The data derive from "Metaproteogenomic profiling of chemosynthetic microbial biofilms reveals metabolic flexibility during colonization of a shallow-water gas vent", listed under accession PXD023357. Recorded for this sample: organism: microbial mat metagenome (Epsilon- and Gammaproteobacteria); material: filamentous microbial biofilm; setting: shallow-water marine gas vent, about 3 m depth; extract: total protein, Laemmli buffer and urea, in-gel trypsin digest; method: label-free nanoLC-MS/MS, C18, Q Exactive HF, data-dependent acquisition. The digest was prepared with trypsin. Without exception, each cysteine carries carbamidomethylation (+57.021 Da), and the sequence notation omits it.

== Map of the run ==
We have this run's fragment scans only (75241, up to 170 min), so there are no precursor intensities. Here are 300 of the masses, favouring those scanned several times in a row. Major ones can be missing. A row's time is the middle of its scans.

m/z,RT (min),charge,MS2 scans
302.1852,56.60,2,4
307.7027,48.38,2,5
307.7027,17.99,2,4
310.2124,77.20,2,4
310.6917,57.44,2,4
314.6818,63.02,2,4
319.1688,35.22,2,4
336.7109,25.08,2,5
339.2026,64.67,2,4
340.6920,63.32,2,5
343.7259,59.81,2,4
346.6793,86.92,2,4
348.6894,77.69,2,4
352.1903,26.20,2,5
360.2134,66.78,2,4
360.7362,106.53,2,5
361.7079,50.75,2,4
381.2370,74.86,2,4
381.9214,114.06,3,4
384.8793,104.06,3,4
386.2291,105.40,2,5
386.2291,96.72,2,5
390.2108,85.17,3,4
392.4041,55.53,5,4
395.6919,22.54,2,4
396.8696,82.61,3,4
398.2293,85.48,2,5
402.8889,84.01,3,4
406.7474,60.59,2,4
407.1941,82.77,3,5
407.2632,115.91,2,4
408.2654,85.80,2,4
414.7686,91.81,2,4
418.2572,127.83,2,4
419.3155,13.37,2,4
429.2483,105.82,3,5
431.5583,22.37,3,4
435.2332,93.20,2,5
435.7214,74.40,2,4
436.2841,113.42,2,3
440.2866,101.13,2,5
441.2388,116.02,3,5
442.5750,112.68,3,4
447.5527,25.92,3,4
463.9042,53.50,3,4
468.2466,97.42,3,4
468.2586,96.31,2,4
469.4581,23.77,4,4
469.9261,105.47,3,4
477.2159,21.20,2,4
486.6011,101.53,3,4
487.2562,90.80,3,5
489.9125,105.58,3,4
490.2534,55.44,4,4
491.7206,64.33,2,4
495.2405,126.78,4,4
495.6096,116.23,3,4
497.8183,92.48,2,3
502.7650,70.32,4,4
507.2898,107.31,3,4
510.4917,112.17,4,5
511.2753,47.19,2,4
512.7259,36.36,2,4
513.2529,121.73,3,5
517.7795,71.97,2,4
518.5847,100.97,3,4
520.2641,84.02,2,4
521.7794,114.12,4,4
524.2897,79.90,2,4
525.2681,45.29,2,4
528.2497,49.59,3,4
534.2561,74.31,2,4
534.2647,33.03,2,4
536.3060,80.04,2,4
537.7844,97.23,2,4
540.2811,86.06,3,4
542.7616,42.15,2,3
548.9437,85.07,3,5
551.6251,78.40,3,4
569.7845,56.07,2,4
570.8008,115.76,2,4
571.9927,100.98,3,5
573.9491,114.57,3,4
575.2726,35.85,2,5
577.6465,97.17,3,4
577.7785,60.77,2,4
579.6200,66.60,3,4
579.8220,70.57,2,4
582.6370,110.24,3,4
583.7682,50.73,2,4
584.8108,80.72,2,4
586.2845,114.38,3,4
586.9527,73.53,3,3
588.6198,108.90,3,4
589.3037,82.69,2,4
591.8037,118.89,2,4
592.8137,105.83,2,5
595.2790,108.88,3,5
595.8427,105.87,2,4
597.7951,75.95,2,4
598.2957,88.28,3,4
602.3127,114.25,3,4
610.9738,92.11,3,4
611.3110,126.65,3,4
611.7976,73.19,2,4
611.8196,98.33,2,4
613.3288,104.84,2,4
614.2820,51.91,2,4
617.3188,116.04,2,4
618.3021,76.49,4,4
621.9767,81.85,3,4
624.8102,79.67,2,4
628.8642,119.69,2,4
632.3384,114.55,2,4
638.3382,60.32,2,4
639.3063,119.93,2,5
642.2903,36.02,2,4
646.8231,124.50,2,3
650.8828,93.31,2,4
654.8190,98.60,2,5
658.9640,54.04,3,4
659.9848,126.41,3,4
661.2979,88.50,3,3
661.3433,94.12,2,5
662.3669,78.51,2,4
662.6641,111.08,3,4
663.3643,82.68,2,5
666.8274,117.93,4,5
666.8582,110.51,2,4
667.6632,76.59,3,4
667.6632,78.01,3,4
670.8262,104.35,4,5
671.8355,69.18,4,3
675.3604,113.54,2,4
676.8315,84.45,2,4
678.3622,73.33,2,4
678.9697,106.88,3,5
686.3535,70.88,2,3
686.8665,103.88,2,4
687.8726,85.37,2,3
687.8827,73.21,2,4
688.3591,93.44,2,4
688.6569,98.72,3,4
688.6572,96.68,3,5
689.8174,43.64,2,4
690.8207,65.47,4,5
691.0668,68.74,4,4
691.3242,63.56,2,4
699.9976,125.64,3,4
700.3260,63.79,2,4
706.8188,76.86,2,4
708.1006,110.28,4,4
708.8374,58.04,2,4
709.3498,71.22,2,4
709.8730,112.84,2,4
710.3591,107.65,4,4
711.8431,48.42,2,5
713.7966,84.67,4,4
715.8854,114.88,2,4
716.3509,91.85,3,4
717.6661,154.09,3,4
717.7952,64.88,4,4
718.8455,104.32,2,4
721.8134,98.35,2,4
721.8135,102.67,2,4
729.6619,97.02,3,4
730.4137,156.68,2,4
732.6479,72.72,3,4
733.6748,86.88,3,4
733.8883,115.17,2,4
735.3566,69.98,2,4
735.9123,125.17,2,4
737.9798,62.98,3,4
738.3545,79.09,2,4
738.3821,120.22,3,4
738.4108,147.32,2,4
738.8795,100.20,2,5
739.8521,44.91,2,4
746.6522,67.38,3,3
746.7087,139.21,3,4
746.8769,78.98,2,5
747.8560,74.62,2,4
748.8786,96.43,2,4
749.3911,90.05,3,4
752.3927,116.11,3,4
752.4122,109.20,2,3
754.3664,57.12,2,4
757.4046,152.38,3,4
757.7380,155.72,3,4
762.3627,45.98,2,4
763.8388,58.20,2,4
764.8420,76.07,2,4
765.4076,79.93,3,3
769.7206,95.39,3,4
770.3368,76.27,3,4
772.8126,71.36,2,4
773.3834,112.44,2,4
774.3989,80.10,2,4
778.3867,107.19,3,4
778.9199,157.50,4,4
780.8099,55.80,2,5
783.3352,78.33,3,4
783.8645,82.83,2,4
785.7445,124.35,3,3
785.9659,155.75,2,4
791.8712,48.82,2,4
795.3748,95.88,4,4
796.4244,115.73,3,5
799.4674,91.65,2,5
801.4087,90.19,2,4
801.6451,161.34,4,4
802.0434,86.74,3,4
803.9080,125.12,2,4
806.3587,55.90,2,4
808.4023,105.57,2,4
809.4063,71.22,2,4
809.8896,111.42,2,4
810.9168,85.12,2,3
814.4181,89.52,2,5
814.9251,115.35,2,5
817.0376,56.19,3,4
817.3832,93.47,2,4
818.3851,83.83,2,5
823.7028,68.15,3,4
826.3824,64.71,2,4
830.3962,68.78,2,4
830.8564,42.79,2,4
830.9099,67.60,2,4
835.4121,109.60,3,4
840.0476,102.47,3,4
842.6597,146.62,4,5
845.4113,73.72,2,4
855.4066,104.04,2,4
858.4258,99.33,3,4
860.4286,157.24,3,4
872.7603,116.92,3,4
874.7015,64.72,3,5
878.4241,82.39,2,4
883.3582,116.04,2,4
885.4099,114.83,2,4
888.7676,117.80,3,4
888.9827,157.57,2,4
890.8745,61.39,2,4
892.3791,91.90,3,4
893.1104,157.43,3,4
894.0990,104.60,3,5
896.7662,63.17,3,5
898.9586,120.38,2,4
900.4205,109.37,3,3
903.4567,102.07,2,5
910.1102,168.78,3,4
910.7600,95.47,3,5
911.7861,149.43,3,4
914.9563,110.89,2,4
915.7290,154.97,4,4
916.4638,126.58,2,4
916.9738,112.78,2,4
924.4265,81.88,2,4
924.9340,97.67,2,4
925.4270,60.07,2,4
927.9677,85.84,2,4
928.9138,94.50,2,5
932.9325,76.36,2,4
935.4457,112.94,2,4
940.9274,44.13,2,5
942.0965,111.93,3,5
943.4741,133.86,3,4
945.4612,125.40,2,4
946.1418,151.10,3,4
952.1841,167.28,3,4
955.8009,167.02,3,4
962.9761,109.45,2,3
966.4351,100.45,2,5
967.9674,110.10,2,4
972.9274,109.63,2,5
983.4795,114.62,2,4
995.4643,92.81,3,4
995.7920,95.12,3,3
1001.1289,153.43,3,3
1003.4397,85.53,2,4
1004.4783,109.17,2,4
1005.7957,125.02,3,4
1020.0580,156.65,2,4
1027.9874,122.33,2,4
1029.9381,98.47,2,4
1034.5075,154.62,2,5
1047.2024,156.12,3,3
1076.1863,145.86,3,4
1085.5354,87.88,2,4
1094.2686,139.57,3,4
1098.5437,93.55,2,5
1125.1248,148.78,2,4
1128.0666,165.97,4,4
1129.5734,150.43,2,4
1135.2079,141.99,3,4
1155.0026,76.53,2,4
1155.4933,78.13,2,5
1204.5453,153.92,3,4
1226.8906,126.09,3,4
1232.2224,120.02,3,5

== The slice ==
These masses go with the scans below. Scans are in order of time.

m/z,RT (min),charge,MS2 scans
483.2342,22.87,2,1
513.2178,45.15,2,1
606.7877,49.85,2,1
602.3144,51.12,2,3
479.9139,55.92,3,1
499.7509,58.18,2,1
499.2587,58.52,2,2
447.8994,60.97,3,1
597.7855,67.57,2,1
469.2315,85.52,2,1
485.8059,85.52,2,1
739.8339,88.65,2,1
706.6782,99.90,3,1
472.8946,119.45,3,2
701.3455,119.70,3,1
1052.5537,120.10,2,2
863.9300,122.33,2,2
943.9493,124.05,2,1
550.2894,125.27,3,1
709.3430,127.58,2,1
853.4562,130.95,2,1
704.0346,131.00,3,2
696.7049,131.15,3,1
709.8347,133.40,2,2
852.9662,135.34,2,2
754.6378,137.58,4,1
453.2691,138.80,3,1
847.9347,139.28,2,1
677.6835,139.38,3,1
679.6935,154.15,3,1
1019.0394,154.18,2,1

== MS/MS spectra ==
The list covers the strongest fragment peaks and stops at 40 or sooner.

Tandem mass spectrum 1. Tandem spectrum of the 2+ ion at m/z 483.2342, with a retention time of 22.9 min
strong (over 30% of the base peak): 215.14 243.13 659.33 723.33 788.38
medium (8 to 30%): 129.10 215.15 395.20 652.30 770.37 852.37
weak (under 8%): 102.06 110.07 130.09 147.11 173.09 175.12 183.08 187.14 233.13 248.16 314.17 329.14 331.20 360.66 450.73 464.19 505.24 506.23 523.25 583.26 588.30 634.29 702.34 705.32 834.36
Top hit: IEAEQM[Oxidation]TK
Probability: 99%
Identified fragments: 215.14 (a2); 659.33 (y6-CH4SO); 723.33 (y6); 788.38 (y7-CH4SO); 243.13 (b2); 852.37 (y7); 129.10 (y1-H2O); 652.30 (y5); 395.20 (y3); 523.25 (y4); 834.36 (y7-H2O); 506.23 (y4-NH3); 130.09 (y1-NH3); 248.16 (y2); 505.24 (y4-H2O); 331.20 (y3-CH4SO); 588.30 (y5-CH4SO); 147.11 (y1); 102.06 (E immonium); 705.32 (y6-H2O); 634.29 (y5-H2O); 329.14 (AEQ internal); 314.17 (b3)

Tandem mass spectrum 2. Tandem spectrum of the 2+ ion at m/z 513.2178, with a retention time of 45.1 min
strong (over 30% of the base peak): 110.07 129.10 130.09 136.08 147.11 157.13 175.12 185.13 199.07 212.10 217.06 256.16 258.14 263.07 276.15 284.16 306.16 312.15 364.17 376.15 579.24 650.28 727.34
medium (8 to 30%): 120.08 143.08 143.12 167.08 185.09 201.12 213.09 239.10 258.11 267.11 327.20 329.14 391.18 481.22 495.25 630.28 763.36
Top hit: M[Oxidation]DLAGMDEK
Probability: 99%
Identified fragments: 650.28 (y6); 129.10 (y1-H2O); 147.11 (y1); 258.14 (y2-H2O); 263.07 (b2); 579.24 (y5); 130.09 (y1-NH3); 376.15 (b3); 276.15 (y2); 199.07 (b2-CH4SO); 312.15 (b3-CH4SO); 481.22 (precursor-CH4SO²⁺); 763.36 (y7); 391.18 (y3)

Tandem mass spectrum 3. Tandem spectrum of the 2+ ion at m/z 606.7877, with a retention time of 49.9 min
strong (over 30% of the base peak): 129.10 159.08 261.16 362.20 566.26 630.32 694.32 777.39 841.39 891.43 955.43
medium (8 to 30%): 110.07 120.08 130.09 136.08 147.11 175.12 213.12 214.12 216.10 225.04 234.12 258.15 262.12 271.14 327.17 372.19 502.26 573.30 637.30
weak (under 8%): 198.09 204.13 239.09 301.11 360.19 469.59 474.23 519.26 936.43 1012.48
Top hit: TGVNFGAGM[Oxidation]TGGK
Probability: 99%
Identified fragments: 694.32 (y8); 630.32 (y8-CH4SO); 159.08 (b2); 129.10 (y1-H2O); 566.26 (y6); 955.43 (y10); 841.39 (y9); 777.39 (y9-CH4SO); 261.16 (y3); 891.43 (y10-CH4SO); 362.20 (y4); 258.15 (b3); 120.08 (F immonium); 637.30 (y7); 214.12 (VN internal); 234.12 (NF-CO internal); 573.30 (y7-CH4SO); 502.26 (y6-CH4SO); 216.10 (TGG internal); 147.11 (y1); 372.19 (b4); 262.12 (NF internal); 271.14 (GVN internal); 130.09 (y1-NH3); 519.26 (b5); 198.09 (TGG-H2O internal); 204.13 (y2)

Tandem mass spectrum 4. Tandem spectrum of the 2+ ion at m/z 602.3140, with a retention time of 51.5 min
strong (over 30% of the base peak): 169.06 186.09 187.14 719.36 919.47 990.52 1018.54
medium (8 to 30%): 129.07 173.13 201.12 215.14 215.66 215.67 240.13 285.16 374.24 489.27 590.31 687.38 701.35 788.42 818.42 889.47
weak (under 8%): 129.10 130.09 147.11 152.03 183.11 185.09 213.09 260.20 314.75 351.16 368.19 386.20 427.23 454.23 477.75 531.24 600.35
Top hit: GQVTVETDGGLK
Probability: 99%
Identified fragments: 186.09 (b2); 919.47 (y9); 719.36 (y7); 169.06 (b2-NH3); 1018.54 (y10); 818.42 (y8); 374.24 (y4); 590.31 (y6); 285.16 (b3); 201.12 (VT internal); 701.35 (y7-H2O); 173.13 (VT-CO internal); 489.27 (y5); 368.19 (b4-H2O); 129.10 (y1-H2O); 147.11 (y1); 183.11 (VT-H2O internal); 386.20 (b4); 130.09 (y1-NH3); 260.20 (y2)

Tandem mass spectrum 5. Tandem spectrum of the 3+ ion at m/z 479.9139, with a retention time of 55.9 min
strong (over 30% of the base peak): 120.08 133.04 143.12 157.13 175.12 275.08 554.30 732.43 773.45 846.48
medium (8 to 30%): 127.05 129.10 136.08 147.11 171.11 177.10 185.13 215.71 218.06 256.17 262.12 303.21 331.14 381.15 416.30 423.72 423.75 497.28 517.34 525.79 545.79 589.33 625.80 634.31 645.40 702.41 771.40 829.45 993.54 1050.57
Top hit: GLCGGFNSQTIKR
Probability: 99%
Identified fragments: 143.12 (a2); 133.04 (C(cam) immonium); 120.08 (F immonium); 732.43 (y6); 846.48 (y7); 554.30 (y10²⁺); 175.12 (y1); 275.08 (CGG internal); 517.34 (y4); 634.31 (y11²⁺); 171.11 (b2); 645.40 (y5); 829.45 (y7-NH3); 525.79 (y9²⁺); 303.21 (y2); 625.80 (y11-NH3²⁺); 218.06 (CG internal); 416.30 (y3); 262.12 (FN internal); 993.54 (y8); 1050.57 (y9); 545.79 (y10-NH3²⁺); 331.14 (b3); 497.28 (y8²⁺)

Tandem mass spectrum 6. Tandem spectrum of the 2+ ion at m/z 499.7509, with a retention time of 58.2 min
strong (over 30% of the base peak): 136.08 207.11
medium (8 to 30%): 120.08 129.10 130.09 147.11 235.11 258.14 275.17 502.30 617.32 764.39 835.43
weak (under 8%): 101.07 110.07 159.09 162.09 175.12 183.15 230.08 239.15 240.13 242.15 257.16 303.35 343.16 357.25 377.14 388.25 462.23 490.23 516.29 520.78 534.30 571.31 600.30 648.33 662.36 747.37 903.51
Top hit: YAFN[Deamidated]NIQK
Probability: 90%
Other candidates: YAFNN[Deamidated]IQK (5%)
The site of the modification is ambiguous.
Identified fragments (top candidate): 136.08 (Y immonium); 207.11 (a2); 764.39 (y6); 617.32 (y5); 120.08 (F immonium); 235.11 (b2); 835.43 (y7); 502.30 (y4); 129.10 (y1-H2O); 275.17 (y2); 147.11 (y1); 258.14 (y2-NH3); 130.09 (y1-NH3); 230.08 (N[Deamidated]N internal); 388.25 (y3); 257.16 (y2-H2O); 377.14 (FN[Deamidated]N internal); 343.16 (N[Deamidated]NI internal); 490.23 (FN[Deamidated]NI internal); 242.15 (IQ internal); 600.30 (y5-NH3); 101.07 (Q immonium); 747.37 (y6-NH3)

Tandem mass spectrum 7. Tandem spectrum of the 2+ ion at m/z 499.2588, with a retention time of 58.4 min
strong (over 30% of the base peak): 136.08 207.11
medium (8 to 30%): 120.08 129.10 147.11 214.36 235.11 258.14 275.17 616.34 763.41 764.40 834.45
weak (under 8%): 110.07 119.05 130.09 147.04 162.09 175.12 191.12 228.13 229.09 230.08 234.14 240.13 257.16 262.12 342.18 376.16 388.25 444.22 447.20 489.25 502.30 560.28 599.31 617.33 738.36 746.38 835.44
Relative to scan 6, the neutral mass is about 0.98 Da lighter. Recurring here: that scan's b2, y1, y2, y3 and y4. Moved by the same mass: scan 6's y5 to 616.34, y6 to 763.41, y7 to 834.45.
Top hit: YAFNNIQK
Probability: 99%
Identified fragments: 136.08 (Y immonium); 207.11 (a2); 129.10 (y1-H2O); 120.08 (F immonium); 763.41 (y6); 235.11 (b2); 258.14 (y2-NH3); 834.45 (y7); 147.11 (y1); 616.34 (y5); 275.17 (y2); 257.16 (y2-H2O); 502.30 (y4); 388.25 (y3); 262.12 (FN internal); 130.09 (y1-NH3); 376.16 (FNN internal); 447.20 (AFNN internal); 489.25 (FNNI internal); 229.09 (NN internal); 599.31 (y5-NH3); 342.18 (NNI internal); 228.13 (NI internal); 746.38 (y6-NH3)

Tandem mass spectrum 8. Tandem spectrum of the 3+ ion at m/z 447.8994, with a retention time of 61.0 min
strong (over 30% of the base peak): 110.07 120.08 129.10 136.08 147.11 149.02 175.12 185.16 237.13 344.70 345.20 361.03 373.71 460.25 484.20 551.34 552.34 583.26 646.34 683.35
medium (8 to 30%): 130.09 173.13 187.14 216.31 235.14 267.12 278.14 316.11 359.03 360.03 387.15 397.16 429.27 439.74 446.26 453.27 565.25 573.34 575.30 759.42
Top hit: VHCSVLAEDAIK
Probability: 99%
Identified fragments: 646.34 (y6); 147.11 (y1); 110.07 (H immonium); 237.13 (b2); 129.10 (y1-H2O); 583.26 (b5); 484.20 (b4); 316.11 (AED internal); 397.16 (b3); 565.25 (b5-H2O); 759.42 (y7); 130.09 (y1-NH3); 575.30 (y5); 387.15 (AEDA internal); 446.26 (y4)

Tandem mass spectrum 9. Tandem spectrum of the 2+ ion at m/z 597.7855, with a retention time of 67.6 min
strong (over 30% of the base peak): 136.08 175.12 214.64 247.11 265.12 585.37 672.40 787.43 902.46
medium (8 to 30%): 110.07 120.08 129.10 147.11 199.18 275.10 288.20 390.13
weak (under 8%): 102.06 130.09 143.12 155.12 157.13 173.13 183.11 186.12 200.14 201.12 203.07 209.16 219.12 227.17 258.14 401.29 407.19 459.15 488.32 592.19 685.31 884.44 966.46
Top hit: EYDDSPSLIR
Probability: 99%
Identified fragments: 585.37 (y5); 672.40 (y6); 902.46 (y8); 136.08 (Y immonium); 265.12 (a2); 787.43 (y7); 175.12 (y1); 275.10 (b2-H2O); 288.20 (y2); 199.18 (LI-CO internal); 390.13 (b3-H2O); 488.32 (y4); 401.29 (y3); 227.17 (LI internal); 203.07 (DS internal); 183.11 (SL-H2O internal); 102.06 (a1); 592.19 (b5-H2O); 884.44 (y8-H2O); 173.13 (SL-CO internal); 201.12 (SL internal)

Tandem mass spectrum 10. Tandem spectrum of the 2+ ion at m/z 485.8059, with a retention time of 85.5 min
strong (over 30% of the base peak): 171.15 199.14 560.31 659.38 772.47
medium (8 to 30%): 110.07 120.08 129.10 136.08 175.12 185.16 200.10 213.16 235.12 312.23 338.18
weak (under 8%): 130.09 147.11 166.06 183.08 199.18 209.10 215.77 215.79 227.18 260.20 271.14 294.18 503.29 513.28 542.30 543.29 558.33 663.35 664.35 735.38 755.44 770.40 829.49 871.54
Top hit: VVLVGNLTR
Probability: 99%
Identified fragments: 772.47 (y7); 171.15 (a2); 560.31 (y5); 659.38 (y6); 199.14 (b2); 185.16 (VL-CO internal); 175.12 (y1); 312.23 (b3); 213.16 (VL internal); 871.54 (y8); 543.29 (y5-NH3); 503.29 (y4); 542.30 (y5-H2O); 755.44 (y7-NH3); 271.14 (VGN internal)

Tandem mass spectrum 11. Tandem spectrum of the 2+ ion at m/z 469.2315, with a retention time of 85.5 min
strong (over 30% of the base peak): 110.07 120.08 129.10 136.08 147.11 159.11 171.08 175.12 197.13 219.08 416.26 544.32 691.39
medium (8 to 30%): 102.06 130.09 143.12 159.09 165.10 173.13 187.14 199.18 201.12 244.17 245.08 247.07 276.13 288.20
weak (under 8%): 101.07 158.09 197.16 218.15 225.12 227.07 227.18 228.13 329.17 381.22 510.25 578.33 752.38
Top hit: DMFQQLR
Probability: 95%
Identified fragments: 691.39 (y5); 219.08 (a2); 120.08 (F immonium); 544.32 (y4); 175.12 (y1); 416.26 (y3); 247.07 (b2); 288.20 (y2); 276.13 (FQ internal); 101.07 (Q immonium); 158.09 (y1-NH3)

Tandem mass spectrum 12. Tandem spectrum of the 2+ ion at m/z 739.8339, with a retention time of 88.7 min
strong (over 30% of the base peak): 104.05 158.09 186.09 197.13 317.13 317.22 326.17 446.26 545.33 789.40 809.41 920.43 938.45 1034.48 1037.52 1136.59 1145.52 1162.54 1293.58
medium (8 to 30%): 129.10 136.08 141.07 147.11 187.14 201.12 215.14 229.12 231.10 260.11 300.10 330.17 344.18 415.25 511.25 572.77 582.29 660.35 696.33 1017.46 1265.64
Top hit: NAMQNMEDVEGLK
Probability: 99%
Identified fragments: 1034.48 (y9); 186.09 (b2); 158.09 (a2); 789.40 (y7); 104.05 (M immonium); 1145.52 (y10-NH3); 317.13 (b3); 920.43 (y8); 545.33 (y5); 317.22 (y3); 446.26 (y4); 1162.54 (y10); 1293.58 (y11); 147.11 (y1); 660.35 (y6); 300.10 (b3-NH3); 572.77 (y10-H2O²⁺); 201.12 (VE-CO internal); 129.10 (y1-H2O); 260.11 (MQ internal); 1017.46 (y9-NH3); 229.12 (VE internal)

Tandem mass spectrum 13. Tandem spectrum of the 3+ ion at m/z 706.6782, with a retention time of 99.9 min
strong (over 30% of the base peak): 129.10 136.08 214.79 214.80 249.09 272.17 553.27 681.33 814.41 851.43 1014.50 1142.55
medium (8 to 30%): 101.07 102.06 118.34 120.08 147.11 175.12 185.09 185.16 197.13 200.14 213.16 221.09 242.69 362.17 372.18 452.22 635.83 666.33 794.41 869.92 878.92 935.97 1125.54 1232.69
Top hit: M[Oxidation]TLEELDKQYGLQTYNR
Probability: 99%
Identified fragments: 851.43 (y7); 1014.50 (y8); 249.09 (b2); 681.33 (y5); 553.27 (y4); 136.08 (Y immonium); 1142.55 (y9); 814.41 (y13²⁺); 175.12 (y1); 878.92 (y14²⁺); 794.41 (y6); 101.07 (Q immonium); 869.92 (y14-H2O²⁺); 452.22 (y3); 221.09 (a2); 1125.54 (y9-NH3); 635.83 (y10²⁺); 185.09 (b2-CH4SO); 372.18 (LEE internal); 362.17 (b3); 102.06 (E immonium)

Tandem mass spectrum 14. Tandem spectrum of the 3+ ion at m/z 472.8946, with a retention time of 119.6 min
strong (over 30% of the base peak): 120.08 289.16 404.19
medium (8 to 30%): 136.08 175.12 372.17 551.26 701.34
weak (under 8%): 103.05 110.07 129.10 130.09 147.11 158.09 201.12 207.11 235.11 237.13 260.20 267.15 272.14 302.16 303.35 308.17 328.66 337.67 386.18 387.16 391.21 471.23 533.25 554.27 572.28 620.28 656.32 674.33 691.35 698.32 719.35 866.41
Top hit: YAHVTFFFN[Deamidated]GGR
Probability: 99%
Identified fragments: 120.08 (F immonium); 404.19 (y4); 289.16 (y3); 551.26 (y5); 701.34 (b6-H2O); 372.17 (b3); 175.12 (y1); 136.08 (Y immonium); 207.11 (a2); 110.07 (H immonium); 719.35 (b6); 554.27 (b5-H2O); 387.16 (y4-NH3); 572.28 (b5); 158.09 (y1-NH3); 235.11 (b2); 471.23 (b4); 866.41 (b7); 698.32 (y6); 691.35 (a6); 237.13 (HV internal); 386.18 (y4-H2O); 272.14 (y3-NH3); 308.17 (AHV internal); 201.12 (VT internal)

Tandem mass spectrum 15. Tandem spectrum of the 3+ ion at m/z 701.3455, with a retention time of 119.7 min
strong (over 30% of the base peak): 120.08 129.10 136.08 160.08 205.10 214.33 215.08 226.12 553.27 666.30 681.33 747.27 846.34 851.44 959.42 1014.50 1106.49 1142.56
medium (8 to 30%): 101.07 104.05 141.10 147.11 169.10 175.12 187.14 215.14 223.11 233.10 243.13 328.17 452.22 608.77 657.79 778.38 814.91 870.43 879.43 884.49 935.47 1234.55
Compared with scan 13, this peptide measures about 16.00 Da lighter. The peaks in common include that scan's y1, y3, y4, y5, y7, y8 and y9. Shifted by that mass: that scan's b2 to 233.10.
Top hit: MTLEELDKQYGLQTYNR
Probability: 99%
Identified fragments: 136.08 (Y immonium); 851.44 (y7); 681.33 (y5); 1014.50 (y8); 553.27 (y4); 215.08 (b2-H2O); 205.10 (a2); 1142.56 (y9); 215.14 (TL internal); 101.07 (Q immonium); 1234.55 (b10-NH3); 233.10 (b2); 243.13 (LE internal); 187.14 (TL-CO internal); 175.12 (y1); 328.17 (b3-H2O); 104.05 (M immonium); 935.47 (y15²⁺); 452.22 (y3)

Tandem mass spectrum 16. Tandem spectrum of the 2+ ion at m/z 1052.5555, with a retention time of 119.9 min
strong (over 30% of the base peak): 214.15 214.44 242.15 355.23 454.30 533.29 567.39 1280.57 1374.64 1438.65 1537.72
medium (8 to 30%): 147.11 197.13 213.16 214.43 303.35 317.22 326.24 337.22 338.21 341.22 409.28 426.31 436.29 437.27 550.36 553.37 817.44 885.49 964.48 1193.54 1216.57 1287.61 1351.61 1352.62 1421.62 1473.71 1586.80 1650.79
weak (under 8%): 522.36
Top hit: QIIVIVSASNDM[Oxidation]GNISEAVK
Probability: 99%
Identified fragments: 454.30 (b4); 242.15 (b2); 355.23 (b3); 1438.65 (y14); 214.15 (a2); 1537.72 (y15); 567.39 (b5); 1280.57 (y12); 1374.64 (y14-CH4SO); 533.29 (y5); 437.27 (b4-NH3); 326.24 (IIV internal); 1650.79 (y16); 1473.71 (y15-CH4SO); 338.21 (b3-NH3); 337.22 (b3-H2O); 550.36 (b5-NH3); 1216.57 (y12-CH4SO); 436.29 (b4-H2O); 213.16 (IV internal); 1193.54 (y11); 147.11 (y1); 1586.80 (y16-CH4SO); 1287.61 (y13-CH4SO); 1421.62 (y14-NH3); 964.48 (y9); 426.31 (a4); 817.44 (y8); 317.22 (y3); 1351.61 (y13)

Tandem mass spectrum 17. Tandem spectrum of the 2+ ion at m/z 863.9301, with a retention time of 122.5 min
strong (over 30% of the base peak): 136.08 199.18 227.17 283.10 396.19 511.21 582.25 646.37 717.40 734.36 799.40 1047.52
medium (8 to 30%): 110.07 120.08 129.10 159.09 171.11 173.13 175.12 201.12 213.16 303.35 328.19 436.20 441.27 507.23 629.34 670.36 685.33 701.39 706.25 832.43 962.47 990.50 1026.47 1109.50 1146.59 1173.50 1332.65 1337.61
Top hit: LIVDLM[Oxidation]YEGGIANM[Oxidation]R
Probability: 99%
Identified fragments: 227.17 (b2); 199.18 (a2); 734.36 (y7); 136.08 (Y immonium); 799.40 (y8-CH4SO); 1026.47 (y9); 962.47 (y9-CH4SO); 175.12 (y1); 1109.50 (y10-CH4SO); 1173.50 (y10); 328.19 (IVD internal); 1337.61 (y12-CH4SO); 670.36 (y7-CH4SO); 507.23 (y4); 441.27 (b4); 436.20 (y3); 701.39 (b6)

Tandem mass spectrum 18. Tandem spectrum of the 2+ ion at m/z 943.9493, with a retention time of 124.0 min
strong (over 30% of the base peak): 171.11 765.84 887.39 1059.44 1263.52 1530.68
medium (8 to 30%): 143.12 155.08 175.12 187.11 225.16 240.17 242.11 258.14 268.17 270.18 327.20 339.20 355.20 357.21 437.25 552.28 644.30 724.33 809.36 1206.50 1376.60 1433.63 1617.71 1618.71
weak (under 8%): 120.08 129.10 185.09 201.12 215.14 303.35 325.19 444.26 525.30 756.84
Top hit: VAVSPGIGFGDYGDDYVR
Probability: 99%
Identified fragments: 1263.52 (y11); 765.84 (y14²⁺); 1530.68 (y14); 1059.44 (y9); 171.11 (b2); 887.39 (y7); 437.25 (y3); 270.18 (b3); 552.28 (y4); 155.08 (PG internal); 1206.50 (y10); 1433.63 (y13); 242.11 (SPG internal); 268.17 (PGI internal); 809.36 (y15²⁺); 187.11 (VS internal); 724.33 (y6); 258.14 (AVS internal); 175.12 (y1); 1618.71 (y15 isotope); 143.12 (a2); 357.21 (b4); 1617.71 (y15); 1376.60 (y12); 355.20 (AVSP internal); 339.20 (b4-H2O); 325.19 (PGIG internal); 185.09 (SP internal); 120.08 (F immonium); 756.84 (y14-H2O²⁺)

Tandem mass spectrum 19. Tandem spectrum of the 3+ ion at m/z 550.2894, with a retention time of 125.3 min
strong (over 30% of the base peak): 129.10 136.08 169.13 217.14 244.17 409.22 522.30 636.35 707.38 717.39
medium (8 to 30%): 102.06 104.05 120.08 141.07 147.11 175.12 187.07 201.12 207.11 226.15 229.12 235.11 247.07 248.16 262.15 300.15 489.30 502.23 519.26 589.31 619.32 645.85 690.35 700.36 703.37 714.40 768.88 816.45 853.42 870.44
Top hit: ADGELAYLVNNAGITK
Probability: 90%
Identified fragments: 136.08 (Y immonium); 129.10 (y1-H2O); 717.39 (y7); 201.12 (y4-NH3²⁺); 248.16 (y2); 147.11 (y1); 816.45 (y8); 187.07 (b2); 489.30 (y5); 102.06 (E immonium); 300.15 (GEL internal); 700.36 (y7-NH3)

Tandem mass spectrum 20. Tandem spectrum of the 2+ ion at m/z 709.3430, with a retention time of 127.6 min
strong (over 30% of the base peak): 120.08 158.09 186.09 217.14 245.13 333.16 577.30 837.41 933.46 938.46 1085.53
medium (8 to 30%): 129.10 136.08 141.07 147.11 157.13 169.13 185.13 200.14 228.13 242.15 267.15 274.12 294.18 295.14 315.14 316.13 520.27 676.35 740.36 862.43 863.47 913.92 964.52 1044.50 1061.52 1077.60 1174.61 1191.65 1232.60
Top hit: NAFFTPYGPEFK
Probability: 99%
Identified fragments: 837.41 (y7); 120.08 (F immonium); 333.16 (b3); 158.09 (a2); 577.30 (y5); 1085.53 (y9); 938.46 (y8); 186.09 (b2); 520.27 (y4); 1232.60 (y10); 267.15 (FF-CO internal); 316.13 (b3-NH3); 740.36 (y6); 294.18 (y2); 147.11 (y1); 136.08 (Y immonium); 295.14 (FF internal); 129.10 (y1-H2O); 315.14 (b3-H2O)

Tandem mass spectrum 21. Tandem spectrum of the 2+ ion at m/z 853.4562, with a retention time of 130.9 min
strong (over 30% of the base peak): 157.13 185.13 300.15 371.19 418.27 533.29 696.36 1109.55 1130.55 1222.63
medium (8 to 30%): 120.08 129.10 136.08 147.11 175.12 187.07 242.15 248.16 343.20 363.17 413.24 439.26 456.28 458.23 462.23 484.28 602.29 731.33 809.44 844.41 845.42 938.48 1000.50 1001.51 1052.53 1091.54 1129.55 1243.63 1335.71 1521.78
Top hit: AIGELLGNELYN[Deamidated]GLTK
Probability: 99%
Identified fragments: 1109.55 (y10); 533.29 (y5); 1222.63 (y11); 300.15 (IGE internal); 157.13 (a2); 371.19 (b4); 418.27 (y4); 696.36 (y6); 185.13 (b2); 484.28 (b5); 809.44 (y7); 1335.71 (y12); 136.08 (Y immonium); 1052.53 (y9); 242.15 (b3); 187.07 (GE internal); 1521.78 (y14); 248.16 (y2); 343.20 (a4); 456.28 (a5); 938.48 (y8); 147.11 (y1); 129.10 (y1-H2O); 1091.54 (y10-H2O); 413.24 (IGEL internal)

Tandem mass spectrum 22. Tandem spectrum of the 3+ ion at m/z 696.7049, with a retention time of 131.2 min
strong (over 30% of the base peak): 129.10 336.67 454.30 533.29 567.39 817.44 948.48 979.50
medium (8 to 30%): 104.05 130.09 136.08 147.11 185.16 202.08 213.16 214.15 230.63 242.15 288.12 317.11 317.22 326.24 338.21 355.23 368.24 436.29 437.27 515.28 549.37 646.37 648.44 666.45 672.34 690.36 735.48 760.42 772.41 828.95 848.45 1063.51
Relative to scan 16, this peptide measures about 16.00 Da lighter. The peaks in common include that scan's b2, b3, b4, b5, y1, y3, y5 and y8. Shifted by that mass: that scan's y9 to 948.48.
Top hit: QIIVIVSASNDMGNISEAVK
Probability: 99%
Identified fragments: 817.44 (y8); 533.29 (y5); 454.30 (b4); 567.39 (b5); 948.48 (y9); 129.10 (y1-H2O); 214.15 (a2); 242.15 (b2); 515.28 (y5-H2O); 147.11 (y1); 1063.51 (y10); 317.11 (SND internal); 355.23 (b3); 185.16 (IV-CO internal); 338.21 (b3-NH3); 437.27 (b4-NH3); 317.22 (y3); 646.37 (y6); 213.16 (IV internal); 436.29 (b4-H2O); 549.37 (b5-H2O); 288.12 (SEA internal); 130.09 (y1-NH3); 326.24 (IIV internal); 666.45 (b6); 735.48 (b7-H2O); 760.42 (y7); 104.05 (M immonium); 648.44 (b6-H2O); 202.08 (SN internal)

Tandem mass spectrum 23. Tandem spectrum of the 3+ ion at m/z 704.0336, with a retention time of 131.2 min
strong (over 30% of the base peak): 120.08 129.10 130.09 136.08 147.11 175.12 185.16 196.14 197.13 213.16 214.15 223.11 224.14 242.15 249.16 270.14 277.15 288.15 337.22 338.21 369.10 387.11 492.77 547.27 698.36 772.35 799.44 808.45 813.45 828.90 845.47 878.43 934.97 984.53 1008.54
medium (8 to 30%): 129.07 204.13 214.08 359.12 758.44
Top hit: QIIVIVSASNDMGNISEAVK + a sodium ion in place of a proton (+21.982 Da) (site open)
Probability: 40%
Other candidates: QLLCDLVGISPSSEHDVLK (20%); another sequence or form (40%)
More than one peptide fits the precursor and some of the fragments.
Identified fragments (top candidate): 214.15 (a2); 147.11 (y1); 772.35 (y15²⁺); 828.90 (y16²⁺); 129.10 (y1-H2O); 934.97 (y18²⁺); 338.21 (b3-NH3); 242.15 (b2); 878.43 (y17²⁺); 224.14 (b2-H2O); 130.09 (y1-NH3); 337.22 (b3-H2O)

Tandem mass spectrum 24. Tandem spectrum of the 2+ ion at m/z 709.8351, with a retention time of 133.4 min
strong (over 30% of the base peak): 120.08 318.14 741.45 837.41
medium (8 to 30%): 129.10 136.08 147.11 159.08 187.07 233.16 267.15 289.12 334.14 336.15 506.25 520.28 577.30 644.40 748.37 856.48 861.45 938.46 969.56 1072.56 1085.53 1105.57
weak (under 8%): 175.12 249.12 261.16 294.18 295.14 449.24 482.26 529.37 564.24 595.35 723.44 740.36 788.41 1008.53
Relative to scan 20, the neutral mass is about 0.98 Da heavier. Shared peaks include that scan's y1, y2, y4, y5, y6, y7, y8 and y9. Moved by the same mass: that scan's b2 to 187.07, b3 to 334.14.
Top hit: N[Deamidated]AFFTPYGPEFK
Probability: 98%
Identified fragments: 120.08 (F immonium); 837.41 (y7); 318.14 (PYG internal); 938.46 (y8); 577.30 (y5); 334.14 (b3); 1085.53 (y9); 267.15 (FF-CO internal); 159.08 (a2); 520.28 (y4); 129.10 (y1-H2O); 187.07 (b2); 136.08 (Y immonium); 147.11 (y1); 249.12 (FT internal); 295.14 (FF internal); 294.18 (y2); 740.36 (y6); 564.24 (b5-H2O)

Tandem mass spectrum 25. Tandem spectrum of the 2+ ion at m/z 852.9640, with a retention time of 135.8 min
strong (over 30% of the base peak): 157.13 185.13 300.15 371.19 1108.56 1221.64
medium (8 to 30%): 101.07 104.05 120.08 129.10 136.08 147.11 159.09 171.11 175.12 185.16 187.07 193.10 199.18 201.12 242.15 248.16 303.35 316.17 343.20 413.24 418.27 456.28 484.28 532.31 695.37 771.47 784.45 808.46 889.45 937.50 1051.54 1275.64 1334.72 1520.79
Relative to scan 21, this peptide measures about 0.98 Da lighter. Recurring here: that scan's b2, b3, b4, b5, y1, y2 and y4. Moved by the same mass: that scan's y5 to 532.31, y6 to 695.37, y7 to 808.46, y8 to 937.50, y9 to 1051.54.
Top hit: AIGELLGNELYNGLTK
Probability: 99%
Identified fragments: 1108.56 (y10); 1221.64 (y11); 185.13 (b2); 157.13 (a2); 300.15 (IGE internal); 371.19 (b4); 136.08 (Y immonium); 484.28 (b5); 695.37 (y6); 242.15 (b3); 1051.54 (y9); 129.10 (y1-H2O); 532.31 (y5); 1334.72 (y12); 808.46 (y7); 456.28 (a5); 147.11 (y1); 248.16 (y2); 1520.79 (y14); 418.27 (y4); 343.20 (a4); 187.07 (GE internal); 413.24 (IGEL internal); 937.50 (y8); 171.11 (IG internal)

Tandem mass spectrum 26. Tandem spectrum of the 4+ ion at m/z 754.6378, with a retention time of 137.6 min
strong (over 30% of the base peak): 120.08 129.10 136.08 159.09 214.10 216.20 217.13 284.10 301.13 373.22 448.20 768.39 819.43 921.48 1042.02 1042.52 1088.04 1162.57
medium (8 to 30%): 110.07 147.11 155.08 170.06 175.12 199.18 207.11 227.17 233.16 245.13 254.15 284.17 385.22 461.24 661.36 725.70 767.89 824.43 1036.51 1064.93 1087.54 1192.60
Top hit: WNFLPFKPGLVGGHCIGVDPYYLTHK
Probability: 90%
Identified fragments: 159.09 (W immonium); 1042.52 (y19²⁺ isotope); 921.48 (y7); 136.08 (Y immonium); 120.08 (F immonium); 129.10 (y1-H2O); 301.13 (b2); 284.10 (b2-NH3); 1042.02 (y19²⁺); 448.20 (b3); 1088.04 (b20-NH3²⁺); 217.13 (PF-CO internal); 373.22 (PFK internal); 661.36 (y5); 1192.60 (y10); 245.13 (PF internal); 461.24 (y7²⁺); 147.11 (y1); 284.17 (y2); 110.07 (H immonium); 1036.51 (y8); 155.08 (PG internal); 1087.54 (b20-H2O²⁺); 824.43 (y6); 385.22 (y3)

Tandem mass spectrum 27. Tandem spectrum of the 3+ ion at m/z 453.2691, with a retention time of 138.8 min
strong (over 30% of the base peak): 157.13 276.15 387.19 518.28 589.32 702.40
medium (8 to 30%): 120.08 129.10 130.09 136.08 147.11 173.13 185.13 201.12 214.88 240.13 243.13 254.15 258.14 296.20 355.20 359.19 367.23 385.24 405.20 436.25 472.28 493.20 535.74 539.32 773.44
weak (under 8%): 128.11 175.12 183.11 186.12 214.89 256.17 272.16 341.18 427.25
Top hit: KETLALIAEIEK
Probability: 95%
Identified fragments: 589.32 (y5); 518.28 (y4); 702.40 (y6); 276.15 (y2); 157.13 (LA-CO internal); 185.13 (LA internal); 147.11 (y1); 129.10 (y1-H2O); 258.14 (b2); 130.09 (y1-NH3); 385.24 (b7²⁺); 472.28 (b4); 243.13 (EI internal); 240.13 (b2-H2O); 359.19 (b3); 427.25 (LIAE internal); 272.16 (b5²⁺); 341.18 (b3-H2O)

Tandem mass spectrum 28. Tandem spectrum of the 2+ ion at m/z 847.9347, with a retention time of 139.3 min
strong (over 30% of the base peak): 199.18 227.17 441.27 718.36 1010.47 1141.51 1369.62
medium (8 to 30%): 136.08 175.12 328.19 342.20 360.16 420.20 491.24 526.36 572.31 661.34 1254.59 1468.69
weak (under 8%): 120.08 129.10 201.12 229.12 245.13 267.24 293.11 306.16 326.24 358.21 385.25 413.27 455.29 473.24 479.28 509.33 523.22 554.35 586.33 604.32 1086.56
Relative to scan 17, this peptide measures about 31.99 Da lighter. Shared peaks include scan 17's b2, b4 and y1. Moved by the same mass: scan 17's y10 to 1141.51.
Top hit: LIVDLMYEGGIANMR
Probability: 99%
Identified fragments: 1010.47 (y9); 1141.51 (y10); 718.36 (y7); 199.18 (a2); 227.17 (b2); 1369.62 (y12); 441.27 (b4); 328.19 (IVD internal); 1468.69 (y13); 1254.59 (y11); 491.24 (y4); 175.12 (y1); 661.34 (y6); 420.20 (y3); 360.16 (DLM internal); 526.36 (a5); 136.08 (Y immonium); 201.12 (DL-CO internal); 229.12 (DL internal); 554.35 (b5); 293.11 (YE internal); 306.16 (y2); 245.13 (LM internal); 413.27 (a4); 326.24 (b3); 604.32 (y5); 523.22 (DLMY internal)

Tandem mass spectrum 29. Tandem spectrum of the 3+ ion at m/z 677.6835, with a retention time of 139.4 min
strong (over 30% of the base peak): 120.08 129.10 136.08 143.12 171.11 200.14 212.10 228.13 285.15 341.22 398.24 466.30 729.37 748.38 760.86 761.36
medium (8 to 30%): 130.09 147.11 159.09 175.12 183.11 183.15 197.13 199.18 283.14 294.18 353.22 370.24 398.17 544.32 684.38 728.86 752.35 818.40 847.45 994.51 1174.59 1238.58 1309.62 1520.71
Top hit: GLNLLPNADEFVGM[Oxidation]HIFK
Probability: 99%
Identified fragments: 285.15 (b3); 143.12 (a2); 120.08 (F immonium); 761.36 (y13²⁺ isotope); 200.14 (LN-CO internal); 760.86 (y13²⁺); 212.10 (PN internal); 748.38 (y6); 228.13 (LN internal); 398.24 (b4); 171.11 (b2); 729.37 (y13-CH4SO²⁺ isotope); 129.10 (y1-H2O); 341.22 (LNL internal); 398.17 (PNAD internal); 147.11 (y1); 728.86 (y13-CH4SO²⁺); 294.18 (y2); 283.14 (PNA internal); 847.45 (y7); 370.24 (a4); 684.38 (y6-CH4SO); 1309.62 (y11); 1520.71 (y13); 130.09 (y1-NH3); 1238.58 (y10); 994.51 (y8); 1174.59 (y10-CH4SO); 752.35 (y13-NH3²⁺); 544.32 (y4)

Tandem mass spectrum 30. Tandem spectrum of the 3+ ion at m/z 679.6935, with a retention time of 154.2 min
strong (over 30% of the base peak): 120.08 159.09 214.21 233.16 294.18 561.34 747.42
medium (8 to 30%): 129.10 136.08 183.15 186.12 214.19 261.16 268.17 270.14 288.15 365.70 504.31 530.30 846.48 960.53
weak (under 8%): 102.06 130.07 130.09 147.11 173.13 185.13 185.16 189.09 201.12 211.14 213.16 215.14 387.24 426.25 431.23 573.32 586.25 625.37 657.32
Top hit: FISTVLADTENVWGPIFK
Probability: 90%
Identified fragments: 747.42 (y6); 233.16 (a2); 120.08 (F immonium); 561.34 (y5); 294.18 (y2); 159.09 (W immonium); 504.31 (y4); 270.14 (STV-H2O internal); 261.16 (b2); 129.10 (y1-H2O); 960.53 (y8); 288.15 (STV internal); 530.30 (b5-H2O); 183.15 (PI-CO internal); 846.48 (y7); 365.70 (y6-NH3²⁺); 268.17 (GPI internal); 173.13 (IS-CO internal); 102.06 (E immonium); 213.16 (VL internal); 147.11 (y1); 201.12 (IS internal); 130.09 (y1-NH3); 185.13 (LA internal); 431.23 (b4-H2O); 185.16 (VL-CO internal); 189.09 (ST internal); 211.14 (PI internal)

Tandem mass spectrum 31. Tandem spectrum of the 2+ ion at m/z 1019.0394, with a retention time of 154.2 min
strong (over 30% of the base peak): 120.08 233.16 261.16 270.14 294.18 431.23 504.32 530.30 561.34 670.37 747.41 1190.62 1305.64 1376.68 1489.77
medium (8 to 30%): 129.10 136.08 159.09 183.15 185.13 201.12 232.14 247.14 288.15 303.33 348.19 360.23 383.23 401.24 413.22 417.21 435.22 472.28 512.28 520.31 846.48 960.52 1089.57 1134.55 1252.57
The same neutral mass as scan 30, in a different charge state and at about the same time. Shared peaks include that scan's b2, y2, y4, y5, y6, y7 and y8.
Top hit: FISTVLADTENVWGPIFK
Probability: 99%
Identified fragments: 561.34 (y5); 1376.68 (y12); 747.41 (y6); 233.16 (a2); 1489.77 (y13); 261.16 (b2); 1305.64 (y11); 431.23 (b4-H2O); 504.32 (y4); 120.08 (F immonium); 294.18 (y2); 270.14 (STV-H2O internal); 1190.62 (y10); 530.30 (b5-H2O); 288.15 (STV internal); 960.52 (y8); 1089.57 (y9); 348.19 (b3); 846.48 (y7); 201.12 (IS internal); 401.24 (ISTV internal); 129.10 (y1-H2O); 159.09 (W immonium); 185.13 (LA internal)

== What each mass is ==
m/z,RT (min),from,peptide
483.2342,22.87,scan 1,IEAEQM[Oxidation]TK
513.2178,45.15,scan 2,M[Oxidation]DLAGMDEK
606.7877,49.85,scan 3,TGVNFGAGM[Oxidation]TGGK
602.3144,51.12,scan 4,GQVTVETDGGLK
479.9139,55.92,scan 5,GLCGGFNSQTIKR
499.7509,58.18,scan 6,YAFN[Deamidated]NIQK (site uncertain)
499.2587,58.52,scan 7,YAFNNIQK
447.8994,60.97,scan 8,VHCSVLAEDAIK
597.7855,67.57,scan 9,EYDDSPSLIR
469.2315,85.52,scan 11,DMFQQLR
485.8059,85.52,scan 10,VVLVGNLTR
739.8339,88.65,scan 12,NAMQNMEDVEGLK
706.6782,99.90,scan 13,M[Oxidation]TLEELDKQYGLQTYNR
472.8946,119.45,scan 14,YAHVTFFFN[Deamidated]GGR
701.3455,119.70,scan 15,MTLEELDKQYGLQTYNR
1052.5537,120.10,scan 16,QIIVIVSASNDM[Oxidation]GNISEAVK
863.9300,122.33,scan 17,LIVDLM[Oxidation]YEGGIANM[Oxidation]R
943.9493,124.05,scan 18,VAVSPGIGFGDYGDDYVR
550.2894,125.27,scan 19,ADGELAYLVNNAGITK
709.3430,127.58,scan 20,NAFFTPYGPEFK
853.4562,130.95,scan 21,AIGELLGNELYN[Deamidated]GLTK
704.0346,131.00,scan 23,QIIVIVSASNDMGNISEAVK with a sodium ion in place of a proton (+21.982 Da) (unlocalised) (only a guess)
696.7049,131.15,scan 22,QIIVIVSASNDMGNISEAVK
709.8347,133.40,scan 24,N[Deamidated]AFFTPYGPEFK
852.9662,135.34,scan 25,AIGELLGNELYNGLTK
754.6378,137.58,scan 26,WNFLPFKPGLVGGHCIGVDPYYLTHK
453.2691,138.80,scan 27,KETLALIAEIEK
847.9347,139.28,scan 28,LIVDLMYEGGIANMR
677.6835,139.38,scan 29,GLNLLPNADEFVGM[Oxidation]HIFK
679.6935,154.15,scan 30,FISTVLADTENVWGPIFK
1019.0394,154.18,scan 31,FISTVLADTENVWGPIFK